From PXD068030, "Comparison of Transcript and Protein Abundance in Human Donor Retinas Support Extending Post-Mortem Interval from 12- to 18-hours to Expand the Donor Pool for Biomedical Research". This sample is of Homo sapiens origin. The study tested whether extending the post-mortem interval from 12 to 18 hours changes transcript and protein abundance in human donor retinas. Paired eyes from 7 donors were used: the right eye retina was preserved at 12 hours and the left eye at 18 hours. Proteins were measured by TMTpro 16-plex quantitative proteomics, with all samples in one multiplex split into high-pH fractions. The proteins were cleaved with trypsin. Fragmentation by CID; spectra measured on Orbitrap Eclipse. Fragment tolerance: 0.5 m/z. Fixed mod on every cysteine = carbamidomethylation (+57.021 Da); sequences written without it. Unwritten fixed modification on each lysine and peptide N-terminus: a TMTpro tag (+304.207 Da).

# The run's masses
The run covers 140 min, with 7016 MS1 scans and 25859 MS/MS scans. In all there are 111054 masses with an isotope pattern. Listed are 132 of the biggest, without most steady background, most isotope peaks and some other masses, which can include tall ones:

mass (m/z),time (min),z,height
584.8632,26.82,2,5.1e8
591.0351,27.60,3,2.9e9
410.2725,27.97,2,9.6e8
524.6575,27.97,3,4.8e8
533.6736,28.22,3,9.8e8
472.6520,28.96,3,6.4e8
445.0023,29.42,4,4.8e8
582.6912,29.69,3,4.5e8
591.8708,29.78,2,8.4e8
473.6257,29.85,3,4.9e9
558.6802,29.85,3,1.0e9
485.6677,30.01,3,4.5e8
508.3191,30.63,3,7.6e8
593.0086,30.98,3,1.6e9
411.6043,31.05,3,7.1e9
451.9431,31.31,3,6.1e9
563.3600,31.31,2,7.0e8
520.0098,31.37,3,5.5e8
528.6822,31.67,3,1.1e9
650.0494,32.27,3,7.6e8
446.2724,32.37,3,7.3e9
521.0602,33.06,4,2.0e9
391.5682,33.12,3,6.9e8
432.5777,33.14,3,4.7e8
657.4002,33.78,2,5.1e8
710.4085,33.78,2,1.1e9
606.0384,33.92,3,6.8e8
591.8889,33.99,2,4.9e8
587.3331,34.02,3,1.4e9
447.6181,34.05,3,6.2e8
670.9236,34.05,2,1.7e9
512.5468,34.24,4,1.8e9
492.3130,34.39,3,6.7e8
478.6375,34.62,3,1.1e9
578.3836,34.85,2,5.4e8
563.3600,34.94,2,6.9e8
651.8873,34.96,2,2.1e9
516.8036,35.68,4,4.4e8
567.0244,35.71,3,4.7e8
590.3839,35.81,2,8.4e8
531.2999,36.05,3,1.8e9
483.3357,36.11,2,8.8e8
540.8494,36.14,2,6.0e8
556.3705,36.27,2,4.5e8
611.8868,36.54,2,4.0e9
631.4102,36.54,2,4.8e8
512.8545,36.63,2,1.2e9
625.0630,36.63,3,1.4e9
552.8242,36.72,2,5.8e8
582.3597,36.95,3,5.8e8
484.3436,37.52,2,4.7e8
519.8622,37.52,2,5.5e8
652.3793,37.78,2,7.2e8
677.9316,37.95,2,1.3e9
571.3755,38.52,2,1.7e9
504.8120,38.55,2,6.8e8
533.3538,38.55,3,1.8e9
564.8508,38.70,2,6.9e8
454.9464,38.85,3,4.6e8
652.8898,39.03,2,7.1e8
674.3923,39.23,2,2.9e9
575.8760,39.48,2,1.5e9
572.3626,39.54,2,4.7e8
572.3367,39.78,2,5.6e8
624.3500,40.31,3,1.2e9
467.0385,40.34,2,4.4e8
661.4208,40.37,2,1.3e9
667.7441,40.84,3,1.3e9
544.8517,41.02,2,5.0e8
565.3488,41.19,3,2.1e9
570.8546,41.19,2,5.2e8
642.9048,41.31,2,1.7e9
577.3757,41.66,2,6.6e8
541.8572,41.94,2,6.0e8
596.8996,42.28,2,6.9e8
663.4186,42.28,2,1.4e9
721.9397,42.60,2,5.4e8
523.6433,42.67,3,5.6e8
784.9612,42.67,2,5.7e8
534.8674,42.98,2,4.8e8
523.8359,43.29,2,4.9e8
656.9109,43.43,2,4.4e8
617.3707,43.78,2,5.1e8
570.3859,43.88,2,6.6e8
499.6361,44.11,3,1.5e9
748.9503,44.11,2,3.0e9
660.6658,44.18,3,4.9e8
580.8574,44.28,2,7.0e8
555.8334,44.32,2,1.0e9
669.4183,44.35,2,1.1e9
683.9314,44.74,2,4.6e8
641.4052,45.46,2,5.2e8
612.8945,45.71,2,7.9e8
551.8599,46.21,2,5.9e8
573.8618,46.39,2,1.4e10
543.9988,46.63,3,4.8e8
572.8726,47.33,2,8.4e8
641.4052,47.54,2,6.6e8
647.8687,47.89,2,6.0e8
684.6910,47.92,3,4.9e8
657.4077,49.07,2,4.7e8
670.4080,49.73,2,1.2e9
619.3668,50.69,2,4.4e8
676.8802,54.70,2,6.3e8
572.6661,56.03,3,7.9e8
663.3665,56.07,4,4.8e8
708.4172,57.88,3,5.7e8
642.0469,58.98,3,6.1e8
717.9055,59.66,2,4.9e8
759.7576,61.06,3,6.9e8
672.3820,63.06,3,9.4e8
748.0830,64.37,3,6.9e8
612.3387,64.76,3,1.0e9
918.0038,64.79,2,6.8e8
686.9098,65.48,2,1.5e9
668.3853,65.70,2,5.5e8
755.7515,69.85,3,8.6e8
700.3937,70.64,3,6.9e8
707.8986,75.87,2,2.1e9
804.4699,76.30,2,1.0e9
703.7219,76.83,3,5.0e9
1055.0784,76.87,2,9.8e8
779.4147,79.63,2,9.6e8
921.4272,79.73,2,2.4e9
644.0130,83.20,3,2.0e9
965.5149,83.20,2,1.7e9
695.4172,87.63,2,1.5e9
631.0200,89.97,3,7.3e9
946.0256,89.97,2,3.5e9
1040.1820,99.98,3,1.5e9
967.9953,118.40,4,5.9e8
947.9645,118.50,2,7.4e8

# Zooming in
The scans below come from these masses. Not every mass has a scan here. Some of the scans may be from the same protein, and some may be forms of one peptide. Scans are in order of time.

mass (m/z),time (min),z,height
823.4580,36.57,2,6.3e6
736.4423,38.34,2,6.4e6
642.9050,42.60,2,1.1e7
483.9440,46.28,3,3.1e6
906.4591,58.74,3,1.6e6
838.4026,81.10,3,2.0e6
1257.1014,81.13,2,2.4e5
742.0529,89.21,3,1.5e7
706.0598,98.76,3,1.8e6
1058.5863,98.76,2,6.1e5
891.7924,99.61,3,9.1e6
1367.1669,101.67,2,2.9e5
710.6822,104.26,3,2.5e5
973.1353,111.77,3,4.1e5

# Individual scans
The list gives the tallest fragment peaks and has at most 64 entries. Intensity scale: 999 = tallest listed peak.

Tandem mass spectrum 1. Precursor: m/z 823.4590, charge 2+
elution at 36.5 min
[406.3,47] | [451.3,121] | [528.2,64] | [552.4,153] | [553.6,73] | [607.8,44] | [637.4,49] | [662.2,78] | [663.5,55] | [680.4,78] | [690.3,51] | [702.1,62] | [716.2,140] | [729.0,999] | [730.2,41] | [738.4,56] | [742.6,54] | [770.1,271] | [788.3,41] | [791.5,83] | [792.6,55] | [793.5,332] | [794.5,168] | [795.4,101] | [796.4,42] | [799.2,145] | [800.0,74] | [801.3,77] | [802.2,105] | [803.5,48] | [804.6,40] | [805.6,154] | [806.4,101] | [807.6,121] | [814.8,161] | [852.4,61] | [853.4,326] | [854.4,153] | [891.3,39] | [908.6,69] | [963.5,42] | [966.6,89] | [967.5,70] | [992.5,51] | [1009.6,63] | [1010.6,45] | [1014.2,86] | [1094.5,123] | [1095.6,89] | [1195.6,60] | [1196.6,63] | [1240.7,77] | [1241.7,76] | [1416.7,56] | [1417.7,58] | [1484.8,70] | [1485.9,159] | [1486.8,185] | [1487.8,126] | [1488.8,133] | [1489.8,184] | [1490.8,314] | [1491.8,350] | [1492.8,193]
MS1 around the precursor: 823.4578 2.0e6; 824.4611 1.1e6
Fragment matches:
y1 +K 451.3
y2 +T 552.4
y3 +Q 680.4
y4 +L 793.5
y5 +D 908.6
y6 +T 1009.6
y8 +CA 1240.7
b1 +T 406.3
b3 +CA 637.4
b4 +T 738.4
b5 +D 853.4
b6 +L 966.6
b7 +Q 1094.5
b8 +T 1195.6
y3-NH3 663.5
y6-NH3 992.5
precursor-H2O(2+) 814.8
y2 13C 553.6
y4 13C 794.5
b5 13C 854.4
b6 13C 967.5
y6 13C 1010.6
b7 13C 1095.6
Suggested sequence: TCATDLQTK (confident)

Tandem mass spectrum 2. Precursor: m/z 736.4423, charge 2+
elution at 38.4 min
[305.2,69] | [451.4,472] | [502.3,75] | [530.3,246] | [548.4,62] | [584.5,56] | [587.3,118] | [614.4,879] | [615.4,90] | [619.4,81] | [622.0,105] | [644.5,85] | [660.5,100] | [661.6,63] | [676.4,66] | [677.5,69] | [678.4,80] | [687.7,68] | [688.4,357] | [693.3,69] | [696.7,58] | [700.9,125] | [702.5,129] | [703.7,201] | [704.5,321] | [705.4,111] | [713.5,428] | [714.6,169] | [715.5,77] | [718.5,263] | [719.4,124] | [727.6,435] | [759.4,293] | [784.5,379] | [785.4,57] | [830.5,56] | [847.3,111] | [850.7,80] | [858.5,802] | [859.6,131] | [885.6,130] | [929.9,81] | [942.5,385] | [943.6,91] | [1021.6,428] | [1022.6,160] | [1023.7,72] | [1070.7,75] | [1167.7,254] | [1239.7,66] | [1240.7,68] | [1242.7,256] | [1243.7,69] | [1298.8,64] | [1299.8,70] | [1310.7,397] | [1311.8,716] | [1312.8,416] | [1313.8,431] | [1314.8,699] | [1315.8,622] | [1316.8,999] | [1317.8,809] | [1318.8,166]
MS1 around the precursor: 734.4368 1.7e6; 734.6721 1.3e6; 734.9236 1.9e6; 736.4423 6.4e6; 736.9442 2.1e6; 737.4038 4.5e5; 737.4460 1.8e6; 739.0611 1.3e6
Fragment matches:
y1 +K 451.4
y2 +Y 614.4
y3 +V 713.5
y4 +A 784.5
y5 +T 885.6
y6 +G 942.5
y7 +Q 1070.7
b2 +PQ 530.3
b3 +G 587.3
b4 +T 688.4
b5 +A 759.4
b6 +V 858.5
b7 +Y 1021.6
a2 502.3
a6 830.5
precursor-H2O(2+) 727.6
y2 13C 615.4
y3 13C 714.6
y4 13C 785.4
b6 13C 859.6
y6 13C 943.6
b7 13C 1022.6
Suggested sequence: PQGTAVYK (confident)

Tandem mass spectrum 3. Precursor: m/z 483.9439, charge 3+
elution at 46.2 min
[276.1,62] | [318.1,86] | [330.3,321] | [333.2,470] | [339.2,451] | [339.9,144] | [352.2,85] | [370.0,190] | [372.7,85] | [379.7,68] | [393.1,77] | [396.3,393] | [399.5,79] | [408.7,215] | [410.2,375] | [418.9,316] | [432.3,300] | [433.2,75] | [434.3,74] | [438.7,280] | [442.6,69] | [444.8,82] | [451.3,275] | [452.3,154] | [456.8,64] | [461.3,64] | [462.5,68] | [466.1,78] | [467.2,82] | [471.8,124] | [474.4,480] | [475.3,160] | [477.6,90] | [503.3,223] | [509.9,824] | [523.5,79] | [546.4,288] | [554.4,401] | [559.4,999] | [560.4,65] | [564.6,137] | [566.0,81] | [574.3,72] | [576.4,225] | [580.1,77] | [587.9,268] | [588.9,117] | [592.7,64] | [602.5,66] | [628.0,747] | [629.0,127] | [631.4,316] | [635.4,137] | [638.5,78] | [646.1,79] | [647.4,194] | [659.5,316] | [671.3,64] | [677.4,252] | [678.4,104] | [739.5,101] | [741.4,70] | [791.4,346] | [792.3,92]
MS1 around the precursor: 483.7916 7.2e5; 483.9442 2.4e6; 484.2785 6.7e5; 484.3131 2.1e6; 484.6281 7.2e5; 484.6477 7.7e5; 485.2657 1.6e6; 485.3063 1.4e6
Fragment matches:
y2 +TR 276.1
y3 +G 333.2
y4 +V 432.3
y5 +A 503.3
y6 +A 574.3
y8 +CG 791.4
y8(2+) 396.3
b2 +QL 546.4
b3 +L 659.5
b5(2+) +CG 438.7
b6(2+) +A 474.4
b8(2+) +AV 559.4
b9(2+) +G 587.9
b10(2+) +T 638.5
y7 or a3 631.4
y8 13C 792.3
Suggested sequence: QLLCGAAVGTR (confident)

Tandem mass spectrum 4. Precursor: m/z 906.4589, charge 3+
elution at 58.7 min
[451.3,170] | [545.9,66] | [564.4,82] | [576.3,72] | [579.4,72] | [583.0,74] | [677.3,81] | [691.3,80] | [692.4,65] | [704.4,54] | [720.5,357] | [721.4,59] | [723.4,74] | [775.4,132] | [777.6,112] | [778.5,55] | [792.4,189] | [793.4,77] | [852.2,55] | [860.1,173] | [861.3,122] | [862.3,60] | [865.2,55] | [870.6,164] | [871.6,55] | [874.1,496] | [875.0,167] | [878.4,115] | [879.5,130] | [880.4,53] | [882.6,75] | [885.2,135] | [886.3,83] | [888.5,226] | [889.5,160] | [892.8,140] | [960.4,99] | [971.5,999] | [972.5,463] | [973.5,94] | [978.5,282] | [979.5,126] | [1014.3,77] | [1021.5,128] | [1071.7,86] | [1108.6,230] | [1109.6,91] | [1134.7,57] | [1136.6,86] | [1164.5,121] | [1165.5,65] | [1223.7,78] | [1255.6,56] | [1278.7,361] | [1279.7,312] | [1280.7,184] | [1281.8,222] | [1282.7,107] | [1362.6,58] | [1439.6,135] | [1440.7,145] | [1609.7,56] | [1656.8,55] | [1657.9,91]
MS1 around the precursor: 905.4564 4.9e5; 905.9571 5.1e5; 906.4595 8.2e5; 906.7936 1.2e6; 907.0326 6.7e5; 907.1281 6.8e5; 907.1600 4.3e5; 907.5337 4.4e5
Fragment matches:
y6 576.3
y7 +Q 704.4
y8 +A 775.4
y10 +PV 971.5
y11 +H 1108.6
y12 +F 1255.6
y14 +PS 1439.6
y14(2+) 720.5
y15(2+) +N 777.6
y16(2+) +W 870.6
y19(2+) +TSV 1014.3
b3 +EQE 691.3
b4 +T 792.4
b5 +S 879.5
b6 +V 978.5
b7 +W 1164.5
b8 +N 1278.7
b11 +PSF 1609.7
b12(2+) +H 874.1
b16(2+) 1071.7
y11-H2O(2+) 545.9
b6-H2O 960.4
b18-H2O(2+) 1134.7
a7 1136.6
b4 13C 793.4
b5 13C 880.4
y10 13C 972.5
b6 13C 979.5
y11 13C 1109.6
b7 13C 1165.5
b8 13C 1279.7
y14 13C 1440.7
Suggested sequence: EQETSVWNPSFHPVAQGSLGSR (confident)

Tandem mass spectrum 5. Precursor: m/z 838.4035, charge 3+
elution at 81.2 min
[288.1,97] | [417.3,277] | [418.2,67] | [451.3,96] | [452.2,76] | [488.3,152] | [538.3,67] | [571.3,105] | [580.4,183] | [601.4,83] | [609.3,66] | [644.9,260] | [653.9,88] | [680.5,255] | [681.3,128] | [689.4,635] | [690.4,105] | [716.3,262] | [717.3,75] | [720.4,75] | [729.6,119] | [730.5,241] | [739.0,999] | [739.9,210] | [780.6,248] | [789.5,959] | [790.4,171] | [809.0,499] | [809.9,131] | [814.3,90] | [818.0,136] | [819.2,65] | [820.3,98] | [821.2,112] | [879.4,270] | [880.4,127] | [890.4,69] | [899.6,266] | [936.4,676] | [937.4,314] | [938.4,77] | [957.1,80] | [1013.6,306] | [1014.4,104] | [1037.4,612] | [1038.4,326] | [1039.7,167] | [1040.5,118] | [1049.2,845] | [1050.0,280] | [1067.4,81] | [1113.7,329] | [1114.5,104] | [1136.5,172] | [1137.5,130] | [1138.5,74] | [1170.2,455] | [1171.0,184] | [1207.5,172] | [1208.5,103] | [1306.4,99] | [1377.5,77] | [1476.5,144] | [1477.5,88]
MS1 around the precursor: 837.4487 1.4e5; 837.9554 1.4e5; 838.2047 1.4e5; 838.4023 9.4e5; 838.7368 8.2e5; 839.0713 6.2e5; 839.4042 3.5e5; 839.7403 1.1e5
Fragment matches:
y2 +IR 288.1
y3 +E 417.3
y4 +A 488.3
y5 +L 601.4
y6 +D 716.3
y7 +Y 879.4
y8 +G 936.4
y9 +T 1037.4
y10 +V 1136.5
y11 +A 1207.5
b4 814.3
b5(2+) +S 451.3
b8(2+) +GNS 580.4
b9 +F 1306.4
b9(2+) 653.9
b10 +A 1377.5
b10(2+) 689.4
b11 +V 1476.5
b11(2+) 739.0
b12(2+) +T 789.5
b13(2+) +G 818.0
b14(2+) +Y 899.6
b15(2+) +D 957.1
b16(2+) +L 1013.6
b17(2+) +A 1049.2
b18(2+) +E 1113.7
b19(2+) +I 1170.2
b10-H2O(2+) 680.5
b13-H2O(2+) 809.0
b14-H2O(2+) 890.4
y3 13C 418.2
y6 13C 717.3
y7 13C 880.4
y8 13C 937.4
y9 13C 1038.4
y10 13C 1137.5
y11 13C 1208.5
b11 13C 1477.5
Suggested sequence: FCDSSGNSFAVTGYDLAEIR (confident)

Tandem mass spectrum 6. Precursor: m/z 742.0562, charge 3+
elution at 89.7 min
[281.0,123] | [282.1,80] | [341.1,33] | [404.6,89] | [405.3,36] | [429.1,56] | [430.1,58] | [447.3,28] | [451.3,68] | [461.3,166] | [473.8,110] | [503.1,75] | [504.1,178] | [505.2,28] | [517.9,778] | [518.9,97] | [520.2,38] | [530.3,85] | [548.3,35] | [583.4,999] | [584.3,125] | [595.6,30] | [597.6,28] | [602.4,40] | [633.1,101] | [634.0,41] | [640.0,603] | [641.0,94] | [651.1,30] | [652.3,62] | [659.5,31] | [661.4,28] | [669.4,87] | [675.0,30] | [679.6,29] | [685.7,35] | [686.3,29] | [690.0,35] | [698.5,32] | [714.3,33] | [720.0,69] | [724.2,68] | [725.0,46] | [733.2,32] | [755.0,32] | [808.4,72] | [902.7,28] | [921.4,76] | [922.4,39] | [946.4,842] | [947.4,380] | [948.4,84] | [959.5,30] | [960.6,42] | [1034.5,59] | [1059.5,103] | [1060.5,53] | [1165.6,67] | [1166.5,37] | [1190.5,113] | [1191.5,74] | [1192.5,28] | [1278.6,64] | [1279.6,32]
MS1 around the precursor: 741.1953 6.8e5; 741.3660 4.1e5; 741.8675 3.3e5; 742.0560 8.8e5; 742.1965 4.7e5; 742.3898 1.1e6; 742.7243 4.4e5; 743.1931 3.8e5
Fragment matches:
y4 504.1
y8 946.4
y8(2+) 473.8
y9 +L 1059.5
y9(2+) 530.3
y10 +M 1190.5
y10(2+) 595.6
y11(2+) +I 652.3
b3 +ELN 661.4
b4 +M[Oxidation] 808.4
b4(2+) 404.6
b5 +I 921.4
b5(2+) 461.3
b6 +I 1034.5
b6(2+) 517.9
b7 +M 1165.6
b7(2+) 583.4
b8 +L 1278.6
b8(2+) 640.0
y4 13C 505.2
b5 13C 922.4
y8 13C 947.4
y9 13C 1060.5
b7 13C 1166.5
y10 13C 1191.5
b8 13C 1279.6
Suggested sequence: ELNM[Oxidation]IIMLPDETTDLR (fairly confident)

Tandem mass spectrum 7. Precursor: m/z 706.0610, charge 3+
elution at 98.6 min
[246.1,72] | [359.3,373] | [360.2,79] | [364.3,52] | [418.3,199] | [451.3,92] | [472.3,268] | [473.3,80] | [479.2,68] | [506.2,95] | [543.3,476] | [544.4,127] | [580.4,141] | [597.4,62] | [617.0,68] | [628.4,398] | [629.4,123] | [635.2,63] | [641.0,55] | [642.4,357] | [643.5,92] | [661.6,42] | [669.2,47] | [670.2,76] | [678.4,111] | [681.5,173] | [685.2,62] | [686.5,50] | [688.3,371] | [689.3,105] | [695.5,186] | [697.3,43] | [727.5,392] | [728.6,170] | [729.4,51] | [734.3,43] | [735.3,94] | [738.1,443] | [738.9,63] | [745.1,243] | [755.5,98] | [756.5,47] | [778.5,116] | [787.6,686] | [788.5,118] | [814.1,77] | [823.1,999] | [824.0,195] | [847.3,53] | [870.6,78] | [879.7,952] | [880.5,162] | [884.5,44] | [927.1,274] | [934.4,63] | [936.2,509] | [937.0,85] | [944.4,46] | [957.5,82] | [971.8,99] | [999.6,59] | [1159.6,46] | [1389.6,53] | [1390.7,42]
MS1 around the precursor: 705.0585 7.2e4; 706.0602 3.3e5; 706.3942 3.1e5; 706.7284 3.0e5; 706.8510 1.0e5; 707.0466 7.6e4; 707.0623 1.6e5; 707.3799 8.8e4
Fragment matches:
y2 +AR 246.1
y3 +I 359.3
y4 +I 472.3
y5 +A 543.3
y6 +V 642.4
y7 +L 755.5
y8 +E 884.5
y9 +D 999.6
y10 +C 1159.6
y10(2+) 580.4
y12 +N[Deamidated]D 1389.6
y12(2+) 695.5
y13(2+) +V 745.1
b1 +L 418.3
b3 +PI 628.4
b4 +V 727.5
b4(2+) 364.3
b6 +N[Deamidated]D 957.5
b8(2+) +CD 617.0
b9(2+) +E 681.5
b10(2+) +L 738.1
b11(2+) +V 787.6
b12(2+) +A 823.1
b13(2+) +I 879.7
b14(2+) +I 936.2
b15(2+) +A 971.8
y12-H2O(2+) 686.5
b11-H2O(2+) 778.5
b12-H2O(2+) 814.1
b13-H2O(2+) 870.6
b14-H2O(2+) 927.1
y3 13C 360.2
y4 13C 473.3
y5 13C 544.4
b3 13C 629.4
y6 13C 643.5
b4 13C 728.6
y7 13C 756.5
y12 13C 1390.7
Suggested sequence: LPIVN[Deamidated]DCDELVAIIAR (fairly confident)

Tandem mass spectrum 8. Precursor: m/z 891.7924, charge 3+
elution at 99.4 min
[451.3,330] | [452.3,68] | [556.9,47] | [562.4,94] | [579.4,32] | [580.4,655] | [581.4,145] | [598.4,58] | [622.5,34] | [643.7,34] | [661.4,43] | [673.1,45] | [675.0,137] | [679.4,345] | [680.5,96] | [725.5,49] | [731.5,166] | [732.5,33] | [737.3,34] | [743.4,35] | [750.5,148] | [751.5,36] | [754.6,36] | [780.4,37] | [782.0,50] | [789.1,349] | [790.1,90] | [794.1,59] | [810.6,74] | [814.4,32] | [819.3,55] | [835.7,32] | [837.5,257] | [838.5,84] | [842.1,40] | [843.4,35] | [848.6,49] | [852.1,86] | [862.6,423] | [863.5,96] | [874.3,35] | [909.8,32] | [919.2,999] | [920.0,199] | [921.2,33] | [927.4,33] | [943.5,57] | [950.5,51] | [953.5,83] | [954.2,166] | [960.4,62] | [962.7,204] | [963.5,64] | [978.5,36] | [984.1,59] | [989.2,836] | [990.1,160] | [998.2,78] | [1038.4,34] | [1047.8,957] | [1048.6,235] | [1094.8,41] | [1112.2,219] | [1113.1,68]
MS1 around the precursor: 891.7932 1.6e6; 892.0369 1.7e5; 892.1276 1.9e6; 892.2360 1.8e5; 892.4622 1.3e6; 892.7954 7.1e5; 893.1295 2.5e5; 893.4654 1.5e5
Fragment matches:
y1 +K 451.3
y2 +E 580.4
y3 +V 679.4
y4 +A 750.5
y5 +S 837.5
y6 +I 950.5
b3 +FYQ 743.4
b4 +A 814.4
b5 +E 943.5
b8(2+) +M[Oxidation]EE 675.0
b9(2+) +L 731.5
b10(2+) +D 789.1
b11(2+) +F 862.6
b12(2+) +I 919.2
b13(2+) +S 962.7
b15(2+) +AV 1047.8
b16(2+) +E 1112.2
y2-H2O 562.4
y3-H2O 661.4
b13-H2O(2+) 953.5
b14-H2O(2+) 989.2
y2 13C 581.4
y3 13C 680.5
y4 13C 751.5
y5 13C 838.5
Suggested sequence: FYQAEM[Oxidation]EELDFISAVEK (confident)

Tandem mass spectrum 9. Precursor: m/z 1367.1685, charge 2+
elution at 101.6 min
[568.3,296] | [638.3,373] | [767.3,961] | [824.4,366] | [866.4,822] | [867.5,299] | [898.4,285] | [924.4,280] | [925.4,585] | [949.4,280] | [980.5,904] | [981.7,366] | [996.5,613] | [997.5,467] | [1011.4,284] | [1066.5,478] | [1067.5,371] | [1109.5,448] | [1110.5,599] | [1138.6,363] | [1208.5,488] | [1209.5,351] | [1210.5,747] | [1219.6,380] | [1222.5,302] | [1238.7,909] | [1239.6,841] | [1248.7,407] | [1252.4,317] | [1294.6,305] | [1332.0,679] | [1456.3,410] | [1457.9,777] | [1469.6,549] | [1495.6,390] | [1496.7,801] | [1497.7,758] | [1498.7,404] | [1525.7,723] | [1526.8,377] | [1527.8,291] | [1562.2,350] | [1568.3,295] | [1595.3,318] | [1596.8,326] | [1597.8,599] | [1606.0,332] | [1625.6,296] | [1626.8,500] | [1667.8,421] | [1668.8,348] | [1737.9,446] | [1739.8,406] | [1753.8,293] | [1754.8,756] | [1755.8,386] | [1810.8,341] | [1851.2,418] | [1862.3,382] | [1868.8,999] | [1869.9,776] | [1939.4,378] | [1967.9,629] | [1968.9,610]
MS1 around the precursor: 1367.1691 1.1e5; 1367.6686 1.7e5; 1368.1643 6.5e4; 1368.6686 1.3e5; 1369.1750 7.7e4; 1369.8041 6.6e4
Fragment matches:
y4 568.3
y8 924.4
y10 +AA 1066.5
y12 +AA 1208.5
y15 +GTE 1495.6
y17 +EE 1753.8
b3 +SFV 638.3
b4 +E 767.3
b5 +V 866.4
b6 +N 980.5
b7 +E 1109.5
b8 +E 1238.7
b11 +GTE 1525.7
b12 +A 1596.8
b13 +A 1667.8
b5 13C 867.5
y10 13C 1067.5
y12 13C 1209.5
b8 13C 1239.6
b11 13C 1526.8
b13 13C 1668.8
Suggested sequence: SFVEVNEEGTEAAAATAAIMMMR (confident)

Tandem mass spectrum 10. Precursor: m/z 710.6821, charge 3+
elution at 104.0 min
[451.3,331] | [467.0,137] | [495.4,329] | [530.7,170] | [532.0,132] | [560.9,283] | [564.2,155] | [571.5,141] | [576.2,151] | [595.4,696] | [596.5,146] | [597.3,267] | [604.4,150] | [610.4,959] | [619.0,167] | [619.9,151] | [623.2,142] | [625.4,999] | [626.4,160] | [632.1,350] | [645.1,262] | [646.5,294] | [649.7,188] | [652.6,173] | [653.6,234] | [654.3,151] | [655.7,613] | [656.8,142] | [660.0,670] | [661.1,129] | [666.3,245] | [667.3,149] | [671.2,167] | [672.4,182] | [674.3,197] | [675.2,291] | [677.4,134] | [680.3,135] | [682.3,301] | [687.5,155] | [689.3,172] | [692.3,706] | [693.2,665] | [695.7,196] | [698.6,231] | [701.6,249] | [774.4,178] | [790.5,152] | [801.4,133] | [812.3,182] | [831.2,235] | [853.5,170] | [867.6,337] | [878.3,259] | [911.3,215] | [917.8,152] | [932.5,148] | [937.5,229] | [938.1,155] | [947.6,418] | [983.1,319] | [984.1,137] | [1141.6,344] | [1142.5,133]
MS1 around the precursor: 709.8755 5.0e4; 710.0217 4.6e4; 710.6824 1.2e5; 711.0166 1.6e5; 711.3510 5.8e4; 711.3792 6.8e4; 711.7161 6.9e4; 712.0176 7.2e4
Fragment matches:
y6 812.3
y7 +V 911.3
y9 +MV 1141.6
b4 677.4
b5 +I 790.5
b7 +AA 932.5
b8(2+) +G 495.4
b9(2+) +M 560.9
b10(2+) +V 610.4
b11(2+) +V 660.0
b13(2+) +ND 774.4
b14(2+) +W 867.6
b15(2+) +C 947.6
b16(2+) +A 983.1
y9 13C 1142.5
Suggested sequence: GSEVIAAGMVVNDWCAF (fairly confident)

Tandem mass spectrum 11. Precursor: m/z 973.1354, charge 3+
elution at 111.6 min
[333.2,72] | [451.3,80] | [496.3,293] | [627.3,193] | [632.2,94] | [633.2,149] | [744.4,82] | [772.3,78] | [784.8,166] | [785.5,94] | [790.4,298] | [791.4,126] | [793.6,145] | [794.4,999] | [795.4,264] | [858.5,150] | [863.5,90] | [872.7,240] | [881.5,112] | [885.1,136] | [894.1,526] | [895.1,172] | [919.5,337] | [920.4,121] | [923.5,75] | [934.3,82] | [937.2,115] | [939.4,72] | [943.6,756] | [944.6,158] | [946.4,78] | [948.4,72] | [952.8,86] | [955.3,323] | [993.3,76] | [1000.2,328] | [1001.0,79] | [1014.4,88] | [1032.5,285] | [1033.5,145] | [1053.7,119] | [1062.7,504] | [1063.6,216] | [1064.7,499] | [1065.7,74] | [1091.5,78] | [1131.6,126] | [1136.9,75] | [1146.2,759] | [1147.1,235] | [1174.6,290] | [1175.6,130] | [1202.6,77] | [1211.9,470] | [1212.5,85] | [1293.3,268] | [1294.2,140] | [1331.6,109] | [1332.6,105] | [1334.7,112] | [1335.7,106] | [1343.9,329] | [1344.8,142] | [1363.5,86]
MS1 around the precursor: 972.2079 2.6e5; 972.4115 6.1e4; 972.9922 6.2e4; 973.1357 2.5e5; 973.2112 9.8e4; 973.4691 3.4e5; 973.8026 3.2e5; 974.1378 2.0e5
Fragment matches:
y3 +TGR 333.2
y4 +Y 496.3
y5 +M 627.3
y6 +Y 790.4
y7 +E 919.5
y8 +I 1032.5
y9 +V 1131.6
y11 +EA 1331.6
y15(2+) 872.7
y16(2+) +E 937.2
y19(2+) +PGP 1062.7
b4 794.4
b6 +PG 948.4
b8 +PE 1174.6
b11(2+) +PDT 744.4
b13(2+) +VE 858.5
b14(2+) +A 894.1
b15(2+) +V 943.6
b16(2+) +I 1000.2
b17(2+) +E 1064.7
b18(2+) +Y 1146.2
b19(2+) +M 1211.9
b20(2+) +Y 1293.3
b21(2+) +T 1343.9
y6-H2O 772.3
b14-H2O(2+) 885.1
b21-H2O(2+) 1334.7
a5 or y15-H2O(2+) 863.5
y18(2+) or y8-H2O 1014.4
y6 13C 791.4
b4 13C 795.4
y7 13C 920.4
y8 13C 1033.5
b8 13C 1175.6
y11 13C 1332.6
Suggested sequence: WSSEPGPEPDTVEAVIEYMYTGR (confident)

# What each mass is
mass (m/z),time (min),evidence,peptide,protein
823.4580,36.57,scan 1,TCATDLQTK,BPNT1
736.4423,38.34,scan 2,PQGTAVYK,IMPDH1
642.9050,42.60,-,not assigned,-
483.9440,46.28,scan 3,QLLCGAAVGTR,IMPDH1
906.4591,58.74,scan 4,EQETSVWNPSFHPVAQGSLGSR,MAP4
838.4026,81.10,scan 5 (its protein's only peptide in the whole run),FCDSSGNSFAVTGYDLAEIR,WDR54 (rests on one peptide)
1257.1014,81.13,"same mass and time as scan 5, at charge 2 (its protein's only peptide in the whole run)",FCDSSGNSFAVTGYDLAEIR,WDR54 (rests on one peptide)
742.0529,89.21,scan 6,ELNM[Oxidation]IIMLPDETTDLR,SERPINB6
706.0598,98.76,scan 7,LPIVN[Deamidated]DCDELVAIIAR,IMPDH1
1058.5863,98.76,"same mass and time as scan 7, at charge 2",LPIVN[Deamidated]DCDELVAIIAR,IMPDH1
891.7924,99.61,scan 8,FYQAEM[Oxidation]EELDFISAVEK,SERPINB6
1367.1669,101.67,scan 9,SFVEVNEEGTEAAAATAAIMMMR,SERPINB6
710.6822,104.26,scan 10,GSEVIAAGMVVNDWCAF,EIF6
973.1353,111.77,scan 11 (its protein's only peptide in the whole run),WSSEPGPEPDTVEAVIEYMYTGR,KLHL11 (rests on one peptide)

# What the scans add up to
- Scans 2, 3 and 7: 3 peptides of Inosine-5'-monophosphate dehydrogenase 1 (IMPDH1, P20839). These scans cover residues 209-224, 243-253 and 342-349 of its 514 residues.
- Scans 6, 8 and 9: 3 peptides of Serpin B6 (SERPINB6, P35237). These scans cover residues 113-129, 227-242 and 319-341 of its 376 residues.